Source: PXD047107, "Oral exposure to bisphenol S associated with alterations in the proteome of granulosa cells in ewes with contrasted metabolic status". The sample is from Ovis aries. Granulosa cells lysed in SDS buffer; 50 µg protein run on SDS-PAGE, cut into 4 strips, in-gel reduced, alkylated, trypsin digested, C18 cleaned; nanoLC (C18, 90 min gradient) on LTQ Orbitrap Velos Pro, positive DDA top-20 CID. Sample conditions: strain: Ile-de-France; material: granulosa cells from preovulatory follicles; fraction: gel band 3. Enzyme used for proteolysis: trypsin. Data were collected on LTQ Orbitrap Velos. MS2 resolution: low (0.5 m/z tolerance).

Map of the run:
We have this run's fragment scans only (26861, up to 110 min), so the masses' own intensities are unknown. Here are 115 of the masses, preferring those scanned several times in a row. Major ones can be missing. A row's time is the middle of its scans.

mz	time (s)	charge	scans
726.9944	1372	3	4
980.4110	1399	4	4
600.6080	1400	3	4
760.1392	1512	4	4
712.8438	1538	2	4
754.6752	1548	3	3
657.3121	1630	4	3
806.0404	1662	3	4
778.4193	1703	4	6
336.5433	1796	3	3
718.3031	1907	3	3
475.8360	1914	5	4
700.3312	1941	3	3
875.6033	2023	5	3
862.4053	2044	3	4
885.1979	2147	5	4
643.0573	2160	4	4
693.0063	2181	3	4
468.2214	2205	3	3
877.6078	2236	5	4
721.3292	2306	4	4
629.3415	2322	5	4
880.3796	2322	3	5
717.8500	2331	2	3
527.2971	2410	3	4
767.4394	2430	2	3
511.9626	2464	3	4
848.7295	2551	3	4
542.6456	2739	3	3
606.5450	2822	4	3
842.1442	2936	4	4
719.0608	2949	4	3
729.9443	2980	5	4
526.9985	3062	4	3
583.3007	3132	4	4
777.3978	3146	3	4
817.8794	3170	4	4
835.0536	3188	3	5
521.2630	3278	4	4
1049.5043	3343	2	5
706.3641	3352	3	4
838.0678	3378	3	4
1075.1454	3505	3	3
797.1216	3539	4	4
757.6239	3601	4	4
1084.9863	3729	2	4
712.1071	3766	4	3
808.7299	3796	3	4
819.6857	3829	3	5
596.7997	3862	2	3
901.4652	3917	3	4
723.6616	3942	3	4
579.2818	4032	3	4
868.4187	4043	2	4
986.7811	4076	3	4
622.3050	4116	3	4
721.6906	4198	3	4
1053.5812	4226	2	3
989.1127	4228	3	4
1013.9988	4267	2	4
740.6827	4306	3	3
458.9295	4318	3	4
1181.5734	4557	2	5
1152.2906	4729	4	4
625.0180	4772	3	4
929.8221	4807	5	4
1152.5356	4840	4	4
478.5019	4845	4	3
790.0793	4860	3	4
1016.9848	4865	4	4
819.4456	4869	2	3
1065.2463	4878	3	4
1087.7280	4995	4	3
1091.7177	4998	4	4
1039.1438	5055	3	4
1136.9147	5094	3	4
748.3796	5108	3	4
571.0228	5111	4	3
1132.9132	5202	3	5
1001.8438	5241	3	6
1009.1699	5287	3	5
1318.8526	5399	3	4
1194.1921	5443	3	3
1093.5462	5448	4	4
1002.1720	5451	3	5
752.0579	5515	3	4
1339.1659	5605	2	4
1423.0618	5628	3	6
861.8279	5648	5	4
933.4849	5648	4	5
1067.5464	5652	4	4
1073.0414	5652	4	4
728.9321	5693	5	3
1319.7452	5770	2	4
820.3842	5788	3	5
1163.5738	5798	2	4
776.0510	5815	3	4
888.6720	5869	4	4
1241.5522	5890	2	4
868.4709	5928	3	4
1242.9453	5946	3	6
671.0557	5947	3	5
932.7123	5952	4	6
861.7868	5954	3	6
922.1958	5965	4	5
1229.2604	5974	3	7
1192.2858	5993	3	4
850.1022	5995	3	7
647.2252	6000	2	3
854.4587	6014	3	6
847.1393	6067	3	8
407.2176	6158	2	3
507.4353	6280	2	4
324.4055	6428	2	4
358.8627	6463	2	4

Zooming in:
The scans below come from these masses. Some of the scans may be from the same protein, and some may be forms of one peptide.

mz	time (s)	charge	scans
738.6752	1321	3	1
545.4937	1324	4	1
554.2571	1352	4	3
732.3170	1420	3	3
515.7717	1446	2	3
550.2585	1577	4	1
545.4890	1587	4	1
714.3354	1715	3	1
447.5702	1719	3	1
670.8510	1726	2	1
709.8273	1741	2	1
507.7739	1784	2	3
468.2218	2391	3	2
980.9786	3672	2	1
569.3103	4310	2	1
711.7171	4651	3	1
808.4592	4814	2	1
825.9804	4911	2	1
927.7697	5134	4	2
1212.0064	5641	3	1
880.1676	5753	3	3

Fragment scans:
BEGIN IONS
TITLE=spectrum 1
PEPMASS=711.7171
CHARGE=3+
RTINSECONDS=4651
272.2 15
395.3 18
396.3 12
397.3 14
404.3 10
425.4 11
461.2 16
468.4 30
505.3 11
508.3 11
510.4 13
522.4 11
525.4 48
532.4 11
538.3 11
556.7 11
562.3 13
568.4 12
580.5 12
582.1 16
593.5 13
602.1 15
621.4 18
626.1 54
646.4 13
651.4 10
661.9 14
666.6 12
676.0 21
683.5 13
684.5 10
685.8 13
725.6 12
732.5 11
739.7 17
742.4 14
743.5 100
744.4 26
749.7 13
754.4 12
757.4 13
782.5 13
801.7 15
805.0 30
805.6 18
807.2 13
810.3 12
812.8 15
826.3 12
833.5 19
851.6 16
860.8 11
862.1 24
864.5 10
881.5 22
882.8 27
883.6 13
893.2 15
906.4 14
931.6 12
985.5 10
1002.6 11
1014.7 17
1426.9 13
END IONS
Explained peaks: y2 at 272.2, y4 at 468.4, y14+++ at 505.3, y5 at 525.4, b5 at 621.4, b10++ at 626.1, y7 at 725.6, b13++ at 754.4, y14++ at 757.4, b14++ at 805.0, b15++ at 833.5, b17++ at 931.6, y10 at 1014.7
Best candidate: DTQYLSLIK(cam)MSAVTGPVPR, probability 45% / (cam)-DTQYLSLIKMSAVTGPVPR, probability 10% / DTQYLSLIKM(cam)SAVTGPVPR, probability 5% / D(cam)TQYLSLIKMSAVTGPVPR, probability 5%
These differ only in where the modification sits.

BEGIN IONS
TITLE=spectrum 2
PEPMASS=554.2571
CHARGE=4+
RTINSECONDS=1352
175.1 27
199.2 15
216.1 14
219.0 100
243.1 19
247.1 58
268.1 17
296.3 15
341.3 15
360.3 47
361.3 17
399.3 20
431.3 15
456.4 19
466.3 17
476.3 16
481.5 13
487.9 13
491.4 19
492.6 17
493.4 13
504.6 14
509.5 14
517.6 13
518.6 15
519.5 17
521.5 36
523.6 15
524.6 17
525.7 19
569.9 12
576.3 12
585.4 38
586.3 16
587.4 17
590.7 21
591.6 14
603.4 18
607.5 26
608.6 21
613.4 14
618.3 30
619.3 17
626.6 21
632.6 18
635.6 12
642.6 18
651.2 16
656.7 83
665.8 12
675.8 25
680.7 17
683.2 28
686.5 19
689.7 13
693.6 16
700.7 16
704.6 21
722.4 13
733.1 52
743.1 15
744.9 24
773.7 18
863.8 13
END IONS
Explained peaks: no ion series assigned
Best candidate: not identified

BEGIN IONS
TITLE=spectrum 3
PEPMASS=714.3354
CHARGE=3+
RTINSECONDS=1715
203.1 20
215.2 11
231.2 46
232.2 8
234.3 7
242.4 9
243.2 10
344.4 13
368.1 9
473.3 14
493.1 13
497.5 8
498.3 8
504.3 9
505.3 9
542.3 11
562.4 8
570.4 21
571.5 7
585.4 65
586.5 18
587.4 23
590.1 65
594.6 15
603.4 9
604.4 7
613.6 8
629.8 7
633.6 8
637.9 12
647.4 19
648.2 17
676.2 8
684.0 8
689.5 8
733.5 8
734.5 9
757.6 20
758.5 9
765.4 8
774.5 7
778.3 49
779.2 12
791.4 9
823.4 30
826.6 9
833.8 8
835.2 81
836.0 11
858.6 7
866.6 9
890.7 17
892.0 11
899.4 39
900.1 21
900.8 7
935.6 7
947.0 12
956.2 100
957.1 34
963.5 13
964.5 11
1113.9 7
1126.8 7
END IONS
Explained peaks: a2 at 203.1, b2 at 231.2, b3 at 344.4, b4 at 473.3, y9++ at 493.1, y4 at 498.3, b5-NH3 or b11-H2O++ at 570.4, y5 at 585.4, y5 13C at 586.5, b5 at 587.4, y11++ at 590.1, y12++ at 647.4, y13++ at 676.2, b13-H2O++ at 684.0, b6 at 734.5, y7 at 757.6, y7 13C at 758.5, b7-NH3 at 774.5, y15++ at 778.3, b7 at 791.4, y16++ at 835.2, y17-H2O++ at 890.7, y17++ at 899.4, a9 at 935.6, y18-H2O++ at 947.0, y18++ at 956.2, b9 at 963.5
Best candidate: MVLENFGGDGHARGDSVSHR, probability 99%

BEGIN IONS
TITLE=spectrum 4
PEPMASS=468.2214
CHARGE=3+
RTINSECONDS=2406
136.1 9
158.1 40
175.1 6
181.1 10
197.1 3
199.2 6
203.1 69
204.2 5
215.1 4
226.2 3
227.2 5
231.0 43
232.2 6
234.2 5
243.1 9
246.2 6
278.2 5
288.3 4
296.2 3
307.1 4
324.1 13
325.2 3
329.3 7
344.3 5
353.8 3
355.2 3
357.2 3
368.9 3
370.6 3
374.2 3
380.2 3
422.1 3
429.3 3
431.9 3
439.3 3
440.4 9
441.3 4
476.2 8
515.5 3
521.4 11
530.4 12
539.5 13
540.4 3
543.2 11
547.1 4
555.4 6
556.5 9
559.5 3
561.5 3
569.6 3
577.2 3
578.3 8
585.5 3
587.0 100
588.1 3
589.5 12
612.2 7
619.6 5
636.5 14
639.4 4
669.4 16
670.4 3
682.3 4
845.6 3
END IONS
Against scan 3, the neutral mass is about 738.34 Da lighter. Shared peaks include that scan's b2 and b3. Moved by the same mass, divided by the ion's charge: scan 3's y17++ to 530.4 (y10++ here), y18++ to 587.0 (y11++ here).
Explained peaks: y1-NH3 at 158.1, y1 at 175.1, a2 at 203.1, b2 at 231.0, y2 at 246.2, b3 at 344.3, y4 at 440.4, y4 13C at 441.3, y10-H2O++ at 521.4, y10++ at 530.4, y5 at 555.4, y11++ at 587.0, y6 at 612.2, y12++ at 636.5, y7 at 669.4, y7 13C at 670.4
Best candidate: MVLENFGGDGHAR, probability 99%

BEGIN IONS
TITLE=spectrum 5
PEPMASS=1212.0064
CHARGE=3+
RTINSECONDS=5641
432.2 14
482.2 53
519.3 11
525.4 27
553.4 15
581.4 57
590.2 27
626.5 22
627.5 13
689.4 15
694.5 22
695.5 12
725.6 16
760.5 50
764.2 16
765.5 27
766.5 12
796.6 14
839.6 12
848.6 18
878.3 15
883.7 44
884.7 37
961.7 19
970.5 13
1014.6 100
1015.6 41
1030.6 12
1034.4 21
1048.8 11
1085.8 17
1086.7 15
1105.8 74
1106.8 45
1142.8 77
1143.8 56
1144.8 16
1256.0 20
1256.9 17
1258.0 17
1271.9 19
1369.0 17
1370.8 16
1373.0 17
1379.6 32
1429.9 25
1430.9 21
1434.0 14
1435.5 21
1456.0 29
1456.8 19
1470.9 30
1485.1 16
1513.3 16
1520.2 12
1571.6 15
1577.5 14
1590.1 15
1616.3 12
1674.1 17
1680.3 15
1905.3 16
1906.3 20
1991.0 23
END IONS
Explained peaks: b4 at 482.2, y5 at 525.4, b5 at 581.4, y6 at 626.5, b6 at 694.5, b6 13C at 695.5, y7 at 725.6, b7 at 765.5, b7 13C at 766.5, y8 at 796.6, y9 at 883.7, y10 at 1014.6, y10 13C at 1015.6, b10 at 1105.8, b10 13C at 1106.8, y11 at 1142.8, y11 13C at 1143.8, y13 at 1369.0, y26++ at 1435.5, y14 at 1456.0, y27++ at 1470.9, b15 at 1674.1
Best candidate: (pyro)-QLEQVIAINLLPSRDTQYLSLIKMSAVTGPVPR, probability 99%

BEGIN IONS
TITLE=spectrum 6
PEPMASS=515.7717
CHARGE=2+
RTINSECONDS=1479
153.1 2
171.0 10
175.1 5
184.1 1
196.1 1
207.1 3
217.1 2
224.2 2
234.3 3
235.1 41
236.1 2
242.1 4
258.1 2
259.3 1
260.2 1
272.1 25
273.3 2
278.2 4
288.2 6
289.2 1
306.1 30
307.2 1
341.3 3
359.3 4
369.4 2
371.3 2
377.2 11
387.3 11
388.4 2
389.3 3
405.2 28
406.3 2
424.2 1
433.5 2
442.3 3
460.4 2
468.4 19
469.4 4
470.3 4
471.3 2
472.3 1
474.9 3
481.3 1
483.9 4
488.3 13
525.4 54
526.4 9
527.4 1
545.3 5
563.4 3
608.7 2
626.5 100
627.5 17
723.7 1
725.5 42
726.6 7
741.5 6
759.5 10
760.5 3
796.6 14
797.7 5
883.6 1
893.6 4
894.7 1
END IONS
Relative to scan 5, the neutral mass is about 2603.47 Da lighter. Shared peaks include that scan's y5, y6, y7 and y8.
Explained peaks: y1 at 175.1, a2 at 207.1, b2 at 235.1, y2 at 272.1, a3 at 278.2, b3-H2O at 288.2, b3 at 306.1, y3 at 371.3, a4 at 377.2, b4-H2O at 387.3, b4-H2O 13C at 388.4, b4 at 405.2, b4 13C at 406.3, y9++ at 442.3, y4 at 468.4, y4 13C at 469.4, b5-H2O at 488.3, y5 at 525.4, y5 13C at 526.4, b6-H2O at 545.3, b6 at 563.4, y6 at 626.5, y6 13C at 627.5, y7 at 725.5, y7 13C at 726.6, b8-H2O at 741.5, b8 at 759.5, b8 13C at 760.5, y8 at 796.6, y8 13C at 797.7
Best candidate: M(ox)SAVTGPVPR, probability 99%

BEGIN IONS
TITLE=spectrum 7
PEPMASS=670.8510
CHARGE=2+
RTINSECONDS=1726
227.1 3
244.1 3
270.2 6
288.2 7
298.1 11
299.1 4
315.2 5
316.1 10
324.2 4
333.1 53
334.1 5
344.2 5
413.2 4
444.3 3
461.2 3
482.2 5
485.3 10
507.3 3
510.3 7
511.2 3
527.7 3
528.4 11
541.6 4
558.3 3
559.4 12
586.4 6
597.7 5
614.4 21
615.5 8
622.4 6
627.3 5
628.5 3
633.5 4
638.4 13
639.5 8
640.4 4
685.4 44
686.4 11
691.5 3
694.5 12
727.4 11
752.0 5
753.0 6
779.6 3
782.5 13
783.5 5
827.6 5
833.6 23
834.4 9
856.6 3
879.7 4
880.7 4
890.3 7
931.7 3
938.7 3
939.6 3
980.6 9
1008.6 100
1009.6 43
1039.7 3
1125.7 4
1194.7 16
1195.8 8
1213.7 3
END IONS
Explained peaks: y2-H2O at 315.2, y2 at 333.1, y3-H2O at 444.3, b4 at 485.3, y4 at 559.4, a5 at 586.4, b5 at 614.4, b5 13C at 615.5, y5-H2O at 638.4, b6 at 685.4, b6 13C at 686.4, y6 at 727.4, b7 at 782.5, b7 13C at 783.5, y7 at 856.6, b8 at 879.7, a9 at 980.6, b9 at 1008.6, b9 13C at 1009.6, y9 at 1125.7, b10 at 1194.7, b10 13C at 1195.8
Best candidate: SQLREAPPEWK, probability 99%

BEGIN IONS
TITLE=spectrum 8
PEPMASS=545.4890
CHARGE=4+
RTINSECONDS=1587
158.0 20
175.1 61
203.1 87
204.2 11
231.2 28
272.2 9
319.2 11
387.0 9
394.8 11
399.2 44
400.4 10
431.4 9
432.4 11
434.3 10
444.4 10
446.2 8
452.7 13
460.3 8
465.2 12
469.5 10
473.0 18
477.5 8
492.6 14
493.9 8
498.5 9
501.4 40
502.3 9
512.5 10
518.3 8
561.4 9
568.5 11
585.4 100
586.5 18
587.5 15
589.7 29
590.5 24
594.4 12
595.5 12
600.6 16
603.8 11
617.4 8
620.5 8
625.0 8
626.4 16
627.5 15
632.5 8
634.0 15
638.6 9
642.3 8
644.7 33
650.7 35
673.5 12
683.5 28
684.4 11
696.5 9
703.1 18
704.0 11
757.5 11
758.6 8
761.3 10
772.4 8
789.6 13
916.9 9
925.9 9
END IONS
Explained peaks: no ion series assigned
Best candidate: no peptide assigned

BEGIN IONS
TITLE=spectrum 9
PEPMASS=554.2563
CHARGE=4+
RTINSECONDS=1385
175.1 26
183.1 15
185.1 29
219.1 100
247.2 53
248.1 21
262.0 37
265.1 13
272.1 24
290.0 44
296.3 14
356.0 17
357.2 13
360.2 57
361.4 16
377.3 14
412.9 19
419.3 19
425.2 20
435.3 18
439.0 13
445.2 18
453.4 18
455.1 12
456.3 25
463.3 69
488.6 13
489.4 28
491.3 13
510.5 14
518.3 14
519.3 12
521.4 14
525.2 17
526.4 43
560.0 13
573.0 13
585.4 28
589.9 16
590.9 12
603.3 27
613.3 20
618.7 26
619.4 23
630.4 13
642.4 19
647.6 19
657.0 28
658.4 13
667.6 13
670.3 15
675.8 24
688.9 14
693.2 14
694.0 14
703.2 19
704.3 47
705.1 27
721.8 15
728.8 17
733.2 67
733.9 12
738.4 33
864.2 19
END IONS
Explained peaks: y1 at 175.1, a2 at 219.1, b2 at 247.2, b3 at 360.2, y3 at 456.3, b4 at 489.4, y10++ at 589.9, b5 at 603.3, y5 at 642.4, y12++ at 675.8, y13++ at 704.3, y14++ at 733.2
Best candidate: M(ox)VLENFGGDGHARGDSVSH(cam)R, probability 85%

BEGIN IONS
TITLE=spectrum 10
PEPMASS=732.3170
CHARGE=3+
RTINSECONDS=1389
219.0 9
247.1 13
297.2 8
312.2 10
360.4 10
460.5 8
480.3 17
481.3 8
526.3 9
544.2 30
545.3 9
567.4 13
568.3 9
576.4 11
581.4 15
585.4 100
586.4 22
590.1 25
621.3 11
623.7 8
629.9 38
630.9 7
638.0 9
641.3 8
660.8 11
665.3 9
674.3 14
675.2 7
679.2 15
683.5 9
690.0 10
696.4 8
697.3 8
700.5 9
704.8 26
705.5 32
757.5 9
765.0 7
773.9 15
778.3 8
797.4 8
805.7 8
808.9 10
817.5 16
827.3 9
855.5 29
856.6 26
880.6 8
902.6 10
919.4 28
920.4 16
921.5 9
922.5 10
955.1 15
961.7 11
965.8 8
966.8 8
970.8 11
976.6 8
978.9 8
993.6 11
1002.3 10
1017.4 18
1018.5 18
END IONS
Compared with scan 3, this peptide measures about 53.94 Da heavier. Recurring here: scan 3's y5, y7, y11++ and y15++. Shifted by that mass: scan 3's b5 to 641.3, b9 to 1017.4.
Explained peaks: b2 at 247.1, y2 at 312.2, b3 at 360.4, y4-H2O or b13+++ at 480.3, y5-H2O at 567.4, y5 at 585.4, y5 13C at 586.4, y11++ at 590.1, b5 at 641.3, y6 at 700.5, y7 at 757.5, y15++ at 778.3, b15++ at 805.7, b7-H2O at 827.3, b9 at 1017.4
Best candidate: M(ox)VLENFGGDGHARGDSVSHR + a calcium ion in place of two protons (+37.947 Da) (site open), probability 90%

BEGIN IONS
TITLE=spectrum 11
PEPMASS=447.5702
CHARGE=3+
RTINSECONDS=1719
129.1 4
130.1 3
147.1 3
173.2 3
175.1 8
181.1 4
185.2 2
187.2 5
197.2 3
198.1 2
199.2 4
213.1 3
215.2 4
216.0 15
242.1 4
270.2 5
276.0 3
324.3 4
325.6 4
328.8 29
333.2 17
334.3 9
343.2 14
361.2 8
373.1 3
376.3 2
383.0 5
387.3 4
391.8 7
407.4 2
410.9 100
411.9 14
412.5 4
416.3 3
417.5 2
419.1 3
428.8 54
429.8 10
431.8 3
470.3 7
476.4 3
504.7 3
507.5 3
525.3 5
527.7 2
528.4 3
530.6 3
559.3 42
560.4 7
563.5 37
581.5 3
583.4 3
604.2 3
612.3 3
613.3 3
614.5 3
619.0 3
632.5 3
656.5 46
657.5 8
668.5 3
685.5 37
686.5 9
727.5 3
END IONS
The same neutral mass as scan 7, at another charge and at about the same time. Recurring here: that scan's b5, b6, y2, y4 and y6.
Explained peaks: y1 at 147.1, b2 at 216.0, y5++ at 328.8, y2 at 333.2, b6++ at 343.2, y7++ at 428.8, y4 at 559.3, y4 13C at 560.4, y9++ at 563.5, b5 at 614.5, y5 at 656.5, y5 13C at 657.5, b6 at 685.5, b6 13C at 686.5, y6 at 727.5
Best candidate: SQLREAPPEWK, probability 99%

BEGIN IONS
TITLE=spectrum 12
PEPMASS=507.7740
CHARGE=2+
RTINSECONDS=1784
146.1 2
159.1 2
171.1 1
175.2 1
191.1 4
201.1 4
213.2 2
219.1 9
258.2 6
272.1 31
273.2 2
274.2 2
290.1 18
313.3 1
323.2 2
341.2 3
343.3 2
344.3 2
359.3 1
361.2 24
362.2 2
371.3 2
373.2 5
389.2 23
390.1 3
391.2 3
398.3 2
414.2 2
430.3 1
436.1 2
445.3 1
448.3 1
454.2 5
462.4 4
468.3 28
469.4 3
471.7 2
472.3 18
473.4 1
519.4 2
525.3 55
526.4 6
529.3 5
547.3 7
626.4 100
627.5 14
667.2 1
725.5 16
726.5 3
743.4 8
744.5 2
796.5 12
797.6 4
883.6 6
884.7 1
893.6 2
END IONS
Relative to scan 6, the neutral mass is about 16.00 Da lighter. The peaks in common include that scan's y4, y5, y6, y7 and y8. Moved by the same mass: scan 6's b2 to 219.1, b3 to 290.1, b4 to 389.2, b6 to 547.3, b8 to 743.4.
Explained peaks: a2 at 191.1, b2-H2O at 201.1, b2 at 219.1, y2 or b3-H2O at 272.1, b3 at 290.1, a4 at 361.2, b4 at 389.2, b4 13C at 390.1, y4 at 468.3, y4 13C at 469.4, b5-H2O at 472.3, b5-H2O 13C at 473.4, y5 at 525.3, y5 13C at 526.4, b6-H2O at 529.3, b6 at 547.3, y6 at 626.4, y6 13C at 627.5, y7 at 725.5, y7 13C at 726.5, b8 at 743.4, b8 13C at 744.5, y8 at 796.5, y8 13C at 797.6, y9 at 883.6, y9 13C at 884.7
Best candidate: MSAVTGPVPR, probability 99%

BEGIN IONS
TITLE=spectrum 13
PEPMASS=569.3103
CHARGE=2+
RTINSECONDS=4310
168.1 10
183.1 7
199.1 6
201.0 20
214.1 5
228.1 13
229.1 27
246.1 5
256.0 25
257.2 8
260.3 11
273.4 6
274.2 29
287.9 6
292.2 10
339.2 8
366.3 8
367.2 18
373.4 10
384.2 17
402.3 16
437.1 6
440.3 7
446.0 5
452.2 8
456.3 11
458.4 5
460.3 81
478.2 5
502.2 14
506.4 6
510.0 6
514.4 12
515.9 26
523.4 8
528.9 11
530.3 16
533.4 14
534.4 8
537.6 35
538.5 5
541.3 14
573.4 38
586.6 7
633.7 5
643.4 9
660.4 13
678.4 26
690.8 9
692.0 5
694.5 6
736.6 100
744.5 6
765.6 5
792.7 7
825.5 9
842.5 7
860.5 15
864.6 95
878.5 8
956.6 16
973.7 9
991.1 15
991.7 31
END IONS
Explained peaks: a2 at 246.1, b2-H2O at 256.0, y2 at 260.3, b2 at 274.2, y3 at 373.4, b3-H2O at 384.2, b3 at 402.3, y4 at 460.3, y5 at 573.4, b5-H2O at 660.4, b5 at 678.4, y6 at 736.6, b6 at 765.6, b7-H2O at 860.5, y7 at 864.6, b7 at 878.5, b8-H2O at 973.7, b8 at 991.7
Best candidate: (cam)-DTQYLSLIK, probability 60% / D(cam)TQYLSLIK, probability 10%
These differ only in where the modification sits.

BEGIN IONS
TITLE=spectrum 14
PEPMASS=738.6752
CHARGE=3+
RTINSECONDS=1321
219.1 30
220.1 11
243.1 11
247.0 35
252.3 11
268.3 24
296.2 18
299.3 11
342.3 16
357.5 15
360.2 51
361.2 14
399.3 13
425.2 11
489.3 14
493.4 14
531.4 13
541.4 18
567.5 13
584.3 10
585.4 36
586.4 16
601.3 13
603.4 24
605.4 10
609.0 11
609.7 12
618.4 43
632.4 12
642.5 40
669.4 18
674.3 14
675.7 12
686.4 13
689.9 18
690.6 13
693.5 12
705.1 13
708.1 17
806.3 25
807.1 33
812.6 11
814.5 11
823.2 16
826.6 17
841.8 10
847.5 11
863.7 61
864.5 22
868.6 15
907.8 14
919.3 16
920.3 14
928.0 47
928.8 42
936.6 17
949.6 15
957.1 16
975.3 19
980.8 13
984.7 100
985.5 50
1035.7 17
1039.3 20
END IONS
Explained peaks: b2 at 247.0, b3-H2O at 342.3, b3 at 360.2, b3 13C at 361.2, y3 at 399.3, b4 at 489.3, y5 at 585.4, y5 13C at 586.4, b5 at 603.4, y11++ at 618.4, y7 at 814.5, y16++ at 863.7, y17++ at 928.0, y18++ at 984.7
Best candidate: M(ox)VLENFGGDGHARGD(cam)SVSHR, probability 40% / M(ox)VLENFGGDGHARGDSVSH(cam)R, probability 25%
These differ only in where the modification sits.

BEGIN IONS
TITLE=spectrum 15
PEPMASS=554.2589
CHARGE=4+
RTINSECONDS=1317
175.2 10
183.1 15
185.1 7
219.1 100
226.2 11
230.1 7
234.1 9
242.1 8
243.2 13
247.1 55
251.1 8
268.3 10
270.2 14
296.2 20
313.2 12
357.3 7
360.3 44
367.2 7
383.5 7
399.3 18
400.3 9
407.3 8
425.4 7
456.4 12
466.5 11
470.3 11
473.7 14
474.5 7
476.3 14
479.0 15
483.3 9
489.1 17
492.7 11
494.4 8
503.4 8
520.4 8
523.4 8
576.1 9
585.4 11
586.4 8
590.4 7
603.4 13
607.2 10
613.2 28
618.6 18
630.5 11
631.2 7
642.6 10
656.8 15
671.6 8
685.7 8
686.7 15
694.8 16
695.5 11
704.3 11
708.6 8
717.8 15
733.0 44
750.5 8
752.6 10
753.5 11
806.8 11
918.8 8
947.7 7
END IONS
The same precursor as scan 9. A modification may sit on another residue here, which would move the fragments between the two sites. The peaks in common include that scan's b2, b3, b5, y1, y13++ and y14++.
Explained peaks: y1 at 175.2, a2 at 219.1, b2 at 247.1, b3 at 360.3, y3 at 399.3, y13+++ at 470.3, y14+++ or b4 at 489.1, y5 at 585.4, b5 at 603.4, y11++ at 618.6, b12-H2O++ at 642.6, y13++ at 704.3, y14++ at 733.0, b6 at 750.5, y15++ or b15-H2O++ at 806.8
Best candidate: M(ox)VLENFGGDGH(cam)ARGDSVSHR, probability 50% / M(ox)VLENFGGDGHARGDSVSH(cam)R, probability 10% / M(ox)VLENFGGD(cam)GHARGDSVSHR, probability 5% / M(ox)VLENFGGDGHARGD(cam)SVSHR, probability 5%
These differ only in where the modification sits.

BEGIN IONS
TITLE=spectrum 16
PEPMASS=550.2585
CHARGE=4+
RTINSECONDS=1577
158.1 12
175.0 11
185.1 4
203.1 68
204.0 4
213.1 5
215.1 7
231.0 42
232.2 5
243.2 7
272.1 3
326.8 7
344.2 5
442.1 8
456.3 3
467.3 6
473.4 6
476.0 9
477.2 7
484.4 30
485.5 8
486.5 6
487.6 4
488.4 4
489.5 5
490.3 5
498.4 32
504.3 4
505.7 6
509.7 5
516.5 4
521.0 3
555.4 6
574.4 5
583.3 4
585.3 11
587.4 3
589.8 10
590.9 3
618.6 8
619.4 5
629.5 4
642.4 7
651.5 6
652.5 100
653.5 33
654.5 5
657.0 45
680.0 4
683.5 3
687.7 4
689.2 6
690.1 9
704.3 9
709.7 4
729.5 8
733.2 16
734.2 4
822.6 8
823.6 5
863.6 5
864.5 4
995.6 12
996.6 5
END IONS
Against scan 3, this peptide measures about 57.02 Da heavier. The peaks in common include that scan's b2, b3, b4 and b5. Shifted by that mass, divided by the ion's charge: scan 3's y4 to 555.4, y5 to 642.4, y11++ to 618.6, y13++ to 704.3.
Explained peaks: y1-NH3 at 158.1, y1 at 175.0, a2 at 203.1, b2-H2O at 213.1, b2 at 231.0, b3 at 344.2, b4 at 473.4, y4 at 555.4, b5 at 587.4, y10++ at 589.8, y11++ at 618.6, y5 at 642.4, y18+++ at 657.0, y19+++ at 690.1, y13++ at 704.3, y14++ at 733.2
Best candidate: MVLENFGGDGHARGDSVSH(cam)R, probability 55% / MVLENFGGDGHARGD(cam)SVSHR, probability 5% / MVLENFGGDGH(cam)ARGDSVSHR, probability 5%
These differ only in where the modification sits.

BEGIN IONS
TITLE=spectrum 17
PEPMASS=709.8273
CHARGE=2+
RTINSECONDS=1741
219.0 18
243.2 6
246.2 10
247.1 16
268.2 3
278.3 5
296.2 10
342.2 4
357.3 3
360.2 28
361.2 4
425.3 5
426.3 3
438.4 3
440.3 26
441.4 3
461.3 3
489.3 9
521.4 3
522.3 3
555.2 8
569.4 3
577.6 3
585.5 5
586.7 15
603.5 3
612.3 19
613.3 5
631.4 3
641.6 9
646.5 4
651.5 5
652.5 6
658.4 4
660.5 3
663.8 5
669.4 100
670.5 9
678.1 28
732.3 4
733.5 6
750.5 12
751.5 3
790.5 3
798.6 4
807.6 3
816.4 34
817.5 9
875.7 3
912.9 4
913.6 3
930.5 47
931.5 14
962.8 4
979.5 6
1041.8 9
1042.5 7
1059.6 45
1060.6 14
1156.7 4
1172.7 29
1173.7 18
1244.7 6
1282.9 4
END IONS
Relative to scan 4, the neutral mass is about 16.00 Da heavier. Shared peaks include that scan's y2, y4, y5, y6, y7 and y11++. Moved by the same mass: scan 4's b2 to 247.1, b3 to 360.2.
Explained peaks: a2 at 219.0, y2 at 246.2, b2 at 247.1, b3-H2O at 342.2, b3 at 360.2, b3 13C at 361.2, y4 at 440.3, y4 13C at 441.4, a4 at 461.3, b4 at 489.3, y5 at 555.2, b5-H2O at 585.5, y11++ at 586.7, b5 at 603.5, y6 at 612.3, y6 13C at 613.3, y7 at 669.4, y7 13C at 670.5, b6-NH3 at 733.5, b6 at 750.5, b6 13C at 751.5, b7-NH3 at 790.5, b7 at 807.6, y8 at 816.4, y8 13C at 817.5, y9 at 930.5, y9 13C at 931.5, b9 at 979.5, y10 at 1059.6, y10 13C at 1060.6, y11 at 1172.7, y11 13C at 1173.7, b12 at 1244.7
Best candidate: M(ox)VLENFGGDGHAR, probability 99%

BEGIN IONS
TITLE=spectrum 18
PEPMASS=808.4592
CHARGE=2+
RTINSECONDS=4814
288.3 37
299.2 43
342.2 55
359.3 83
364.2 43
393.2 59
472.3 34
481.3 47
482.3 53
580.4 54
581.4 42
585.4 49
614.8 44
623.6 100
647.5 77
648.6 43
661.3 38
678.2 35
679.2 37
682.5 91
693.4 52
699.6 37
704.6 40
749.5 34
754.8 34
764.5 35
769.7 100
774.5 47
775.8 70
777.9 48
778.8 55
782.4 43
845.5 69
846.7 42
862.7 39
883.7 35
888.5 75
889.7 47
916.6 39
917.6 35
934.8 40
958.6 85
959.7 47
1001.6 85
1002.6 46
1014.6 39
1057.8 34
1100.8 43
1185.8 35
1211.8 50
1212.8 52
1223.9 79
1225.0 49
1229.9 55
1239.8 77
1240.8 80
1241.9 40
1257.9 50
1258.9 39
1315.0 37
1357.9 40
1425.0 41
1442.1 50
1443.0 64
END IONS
Explained peaks: y3 at 359.3, b3 at 393.2, y4 at 472.3, y5 at 585.4, y6 at 699.6, y8 at 883.7, y11 at 1223.9, y11 13C at 1225.0, b11 at 1257.9, b11 13C at 1258.9
Best candidate: QLEQVIAINLLPSR with a sodium ion in place of a proton (+21.982 Da); the site is not settled, probability 90%

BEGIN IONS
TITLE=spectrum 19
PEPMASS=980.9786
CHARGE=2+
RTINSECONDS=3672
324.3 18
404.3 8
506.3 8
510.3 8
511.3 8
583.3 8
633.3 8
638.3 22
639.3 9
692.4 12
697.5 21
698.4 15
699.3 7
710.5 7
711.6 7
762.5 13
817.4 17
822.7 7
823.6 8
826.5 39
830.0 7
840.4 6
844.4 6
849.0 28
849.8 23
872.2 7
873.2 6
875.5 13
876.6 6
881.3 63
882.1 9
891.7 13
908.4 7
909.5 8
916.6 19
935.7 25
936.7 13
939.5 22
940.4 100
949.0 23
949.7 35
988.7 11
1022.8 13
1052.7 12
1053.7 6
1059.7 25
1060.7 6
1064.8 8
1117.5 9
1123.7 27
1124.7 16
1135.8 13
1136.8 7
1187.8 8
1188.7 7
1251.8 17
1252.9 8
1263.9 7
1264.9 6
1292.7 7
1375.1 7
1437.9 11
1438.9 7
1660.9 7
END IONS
Explained peaks: y3-H2O at 404.3, b5-H2O at 506.3, b6-H2O at 692.4, y5 at 697.5, b6 at 710.5, y13-H2O++ at 823.6, y6 at 826.5, y14-H2O++ at 872.2, y14++ at 881.3, b8-H2O at 891.7, b8 at 909.5, y15++ at 916.6, y7 at 939.5, b9 at 1022.8, y8 at 1052.7, y8 13C at 1053.7, y9 at 1123.7, y9 13C at 1124.7, b10 at 1135.8, b10 13C at 1136.8, y10 at 1251.8, y10 13C at 1252.9, y11 at 1437.9, y11 13C at 1438.9
Best candidate: EAPPEWKALLEM(ox)QQM(ox)K, probability 99%

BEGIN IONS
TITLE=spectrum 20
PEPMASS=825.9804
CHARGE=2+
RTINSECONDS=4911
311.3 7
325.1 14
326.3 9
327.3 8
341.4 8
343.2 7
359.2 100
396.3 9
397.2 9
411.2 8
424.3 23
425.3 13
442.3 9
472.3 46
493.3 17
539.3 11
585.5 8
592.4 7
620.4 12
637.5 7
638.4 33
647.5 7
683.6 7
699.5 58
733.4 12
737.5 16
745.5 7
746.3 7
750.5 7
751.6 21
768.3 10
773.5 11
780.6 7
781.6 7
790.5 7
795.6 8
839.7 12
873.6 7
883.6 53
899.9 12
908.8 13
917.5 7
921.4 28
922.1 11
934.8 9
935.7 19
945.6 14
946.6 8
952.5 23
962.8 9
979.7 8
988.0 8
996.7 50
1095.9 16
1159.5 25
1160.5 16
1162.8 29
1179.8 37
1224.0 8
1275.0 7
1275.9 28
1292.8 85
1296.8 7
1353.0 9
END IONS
Against scan 18, this peptide measures about 35.04 Da heavier. The peaks in common include scan 18's y3, y4, y5, y6 and y8. Moved by the same mass: that scan's b11 to 1292.8.
Explained peaks: y3 at 359.2, b3-NH3 at 411.2, y8++ at 442.3, y4 at 472.3, b4-NH3 at 539.3, y5 at 585.5, b5-H2O at 637.5, b5-NH3 at 638.4, y6 at 699.5, y13++ at 733.4, b6-H2O at 750.5, b6-NH3 at 751.6, b6 at 768.3, y7-NH3 at 795.6, b7 at 839.7, y8 at 883.6, b8-NH3 at 935.7, b8 at 952.5, y9-NH3 at 979.7, y9 at 996.7, y10 at 1095.9, b10-NH3 at 1162.8, b10 at 1179.8, b11-H2O at 1275.0, b11 at 1292.8, y12 at 1353.0
Best candidate: (cam)-QLEQVIAINLLPSR, probability 65% / QLE(cam)QVIAINLLPSR, probability 10%
These differ only in where the modification sits.

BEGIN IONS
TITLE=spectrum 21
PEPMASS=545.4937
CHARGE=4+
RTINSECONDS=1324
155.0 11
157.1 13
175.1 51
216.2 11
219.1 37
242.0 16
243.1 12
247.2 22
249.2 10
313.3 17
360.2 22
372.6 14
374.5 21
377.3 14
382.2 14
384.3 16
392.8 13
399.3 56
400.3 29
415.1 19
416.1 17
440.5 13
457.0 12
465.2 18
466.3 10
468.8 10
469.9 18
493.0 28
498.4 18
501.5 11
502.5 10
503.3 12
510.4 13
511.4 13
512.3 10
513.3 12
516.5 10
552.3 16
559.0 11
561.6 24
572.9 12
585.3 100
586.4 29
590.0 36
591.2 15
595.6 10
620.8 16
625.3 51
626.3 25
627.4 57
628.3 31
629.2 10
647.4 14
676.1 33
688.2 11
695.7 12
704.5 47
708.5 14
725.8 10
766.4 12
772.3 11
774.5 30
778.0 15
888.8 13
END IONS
Relative to scan 3, this peptide measures about 37.96 Da heavier. Shared peaks include that scan's y4, y5, y11++, y12++, y13++ and y15++. Moved by the same mass: that scan's b4 to 511.4, b5 to 625.3.
Explained peaks: y1 at 175.1, y3 at 399.3, y4 at 498.4, b4 at 511.4, y10++ or b16+++ at 561.6, y5 at 585.3, y5 13C at 586.4, y11++ at 590.0, b5 at 625.3, b5 13C at 626.3, y12++ at 647.4, y13++ at 676.1, y14++ at 704.5, y15++ at 778.0
Best candidate: MVLENFGGDGHARGDSVSHR plus a potassium ion in place of a proton (+37.956 Da), site not determined, probability 90%

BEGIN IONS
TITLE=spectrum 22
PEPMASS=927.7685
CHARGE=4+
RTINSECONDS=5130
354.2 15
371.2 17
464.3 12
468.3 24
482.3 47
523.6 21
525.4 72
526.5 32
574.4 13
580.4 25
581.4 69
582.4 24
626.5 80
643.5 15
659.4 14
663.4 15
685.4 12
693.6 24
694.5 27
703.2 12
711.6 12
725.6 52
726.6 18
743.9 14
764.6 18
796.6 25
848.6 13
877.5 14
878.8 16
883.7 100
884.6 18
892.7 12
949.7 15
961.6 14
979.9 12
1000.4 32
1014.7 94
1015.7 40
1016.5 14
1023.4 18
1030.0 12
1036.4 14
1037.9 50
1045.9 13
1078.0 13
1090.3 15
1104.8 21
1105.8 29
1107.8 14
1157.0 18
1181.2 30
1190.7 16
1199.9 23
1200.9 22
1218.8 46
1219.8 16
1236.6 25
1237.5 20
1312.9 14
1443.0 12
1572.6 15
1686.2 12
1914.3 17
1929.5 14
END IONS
Explained peaks: b3 or y3 at 371.2, y4 at 468.3, b4-NH3 at 482.3, y5 at 525.4, y5 13C at 526.5, b5-H2O at 580.4, b5-NH3 at 581.4, b5-NH3 13C at 582.4, y6 at 626.5, b6-NH3 at 694.5, b6 at 711.6, y7 at 725.6, y7 13C at 726.6, b7-H2O at 764.6, y8 at 796.6, y9 at 883.7, y9 13C at 884.6, y10 at 1014.7, y10 13C at 1015.7, y28+++ at 1037.9, b10-H2O at 1104.8, b10-NH3 at 1105.8, y11 at 1199.9, b11-NH3 at 1218.8, b11-NH3 13C at 1219.8, y12 at 1312.9
Best candidate: QLEQVIAINLLPSRDTQYLSLIK(cam)MSAVTGPVPR, probability 35%

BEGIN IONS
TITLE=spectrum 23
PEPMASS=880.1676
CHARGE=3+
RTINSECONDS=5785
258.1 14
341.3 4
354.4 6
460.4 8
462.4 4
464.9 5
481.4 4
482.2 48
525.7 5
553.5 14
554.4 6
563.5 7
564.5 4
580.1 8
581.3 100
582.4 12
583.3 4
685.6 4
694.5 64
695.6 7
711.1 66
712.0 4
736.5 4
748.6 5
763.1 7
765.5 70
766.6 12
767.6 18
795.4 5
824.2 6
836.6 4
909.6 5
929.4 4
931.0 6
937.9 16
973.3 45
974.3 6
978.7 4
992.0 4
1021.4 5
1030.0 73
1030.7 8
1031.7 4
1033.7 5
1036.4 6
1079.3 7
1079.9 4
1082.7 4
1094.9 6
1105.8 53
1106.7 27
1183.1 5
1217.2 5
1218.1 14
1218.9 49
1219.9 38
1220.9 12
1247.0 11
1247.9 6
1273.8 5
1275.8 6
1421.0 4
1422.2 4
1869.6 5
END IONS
Compared with scan 5, this peptide measures about 995.52 Da lighter. Recurring here: that scan's b4, b5, b6, b7 and b10. Moved by the same mass, divided by the ion's charge: scan 5's y14 to 460.4 (y4 here), y26++ to 937.9 (y16++ here), y27++ to 973.3 (y17++ here).
Explained peaks: b3 at 354.4, y4 at 460.4, b4 at 482.2, b10++ at 553.5, b5 at 581.3, b5 13C at 582.4, b6 at 694.5, b6 13C at 695.6, y12++ at 711.1, y6 at 736.5, b7 at 765.5, b7 13C at 766.6, y13++ at 767.6, y14++ at 824.2, y16++ at 937.9, y17++ at 973.3, y18++ at 1030.0, b18++ at 1033.7, y19++ at 1079.3, b10 at 1105.8, b10 13C at 1106.7, b11 at 1218.9, b11 13C at 1219.9, b22++ at 1247.0, y12 at 1421.0
Best candidate: (pyro)-QLEQVIAINLLPSRDTQYLSLIK, probability 99%

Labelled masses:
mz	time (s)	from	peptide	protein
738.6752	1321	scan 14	M(ox)VLENFGGDGHARGD(cam)SVSHR (only a guess)	FGA, if the peptide is right
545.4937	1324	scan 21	MVLENFGGDGHARGDSVSHR with a potassium ion in place of a proton (+37.956 Da); the site is not settled	FGA
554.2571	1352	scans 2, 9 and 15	M(ox)VLENFGGDGHARGDSVSH(cam)R	FGA
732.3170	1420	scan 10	M(ox)VLENFGGDGHARGDSVSHR plus a calcium ion in place of two protons (+37.947 Da), site not determined	FGA
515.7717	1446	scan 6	M(ox)SAVTGPVPR	FGA
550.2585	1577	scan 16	MVLENFGGDGHARGDSVSH(cam)R (uncertain)	FGA, if the peptide is right
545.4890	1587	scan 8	not assigned	-
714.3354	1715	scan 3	MVLENFGGDGHARGDSVSHR	FGA
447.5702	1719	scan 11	SQLREAPPEWK	FGA
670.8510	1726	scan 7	SQLREAPPEWK	FGA
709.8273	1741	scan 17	M(ox)VLENFGGDGHAR	FGA
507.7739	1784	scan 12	MSAVTGPVPR	FGA
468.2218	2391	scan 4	MVLENFGGDGHAR	FGA
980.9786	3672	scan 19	EAPPEWKALLEM(ox)QQM(ox)K	FGA
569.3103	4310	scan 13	(cam)-DTQYLSLIK (uncertain)	FGA, if the peptide is right
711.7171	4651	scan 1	DTQYLSLIK(cam)MSAVTGPVPR (only a guess)	FGA, if the peptide is right
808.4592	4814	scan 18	QLEQVIAINLLPSR + a sodium ion in place of a proton (+21.982 Da) (site open)	FGA
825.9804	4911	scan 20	(cam)-QLEQVIAINLLPSR (uncertain)	FGA, if the peptide is right
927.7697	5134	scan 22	QLEQVIAINLLPSRDTQYLSLIK(cam)MSAVTGPVPR (only a guess)	FGA, if the peptide is right
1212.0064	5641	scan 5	(pyro)-QLEQVIAINLLPSRDTQYLSLIKMSAVTGPVPR	FGA
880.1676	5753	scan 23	(pyro)-QLEQVIAINLLPSRDTQYLSLIK	FGA

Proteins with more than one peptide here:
- Scans 3, 4, 5, 6, 7, 9, 10, 11, 12, 17, 18, 19, 21 and 23: 8 peptides of Fibrinogen alpha chain (FGA, A0AC11E6W8). These scans cover residues 232-264 and 268-307 of its 864 residues. Scans 1, 13, 14, 15, 16, 20 and 22 may belong here too.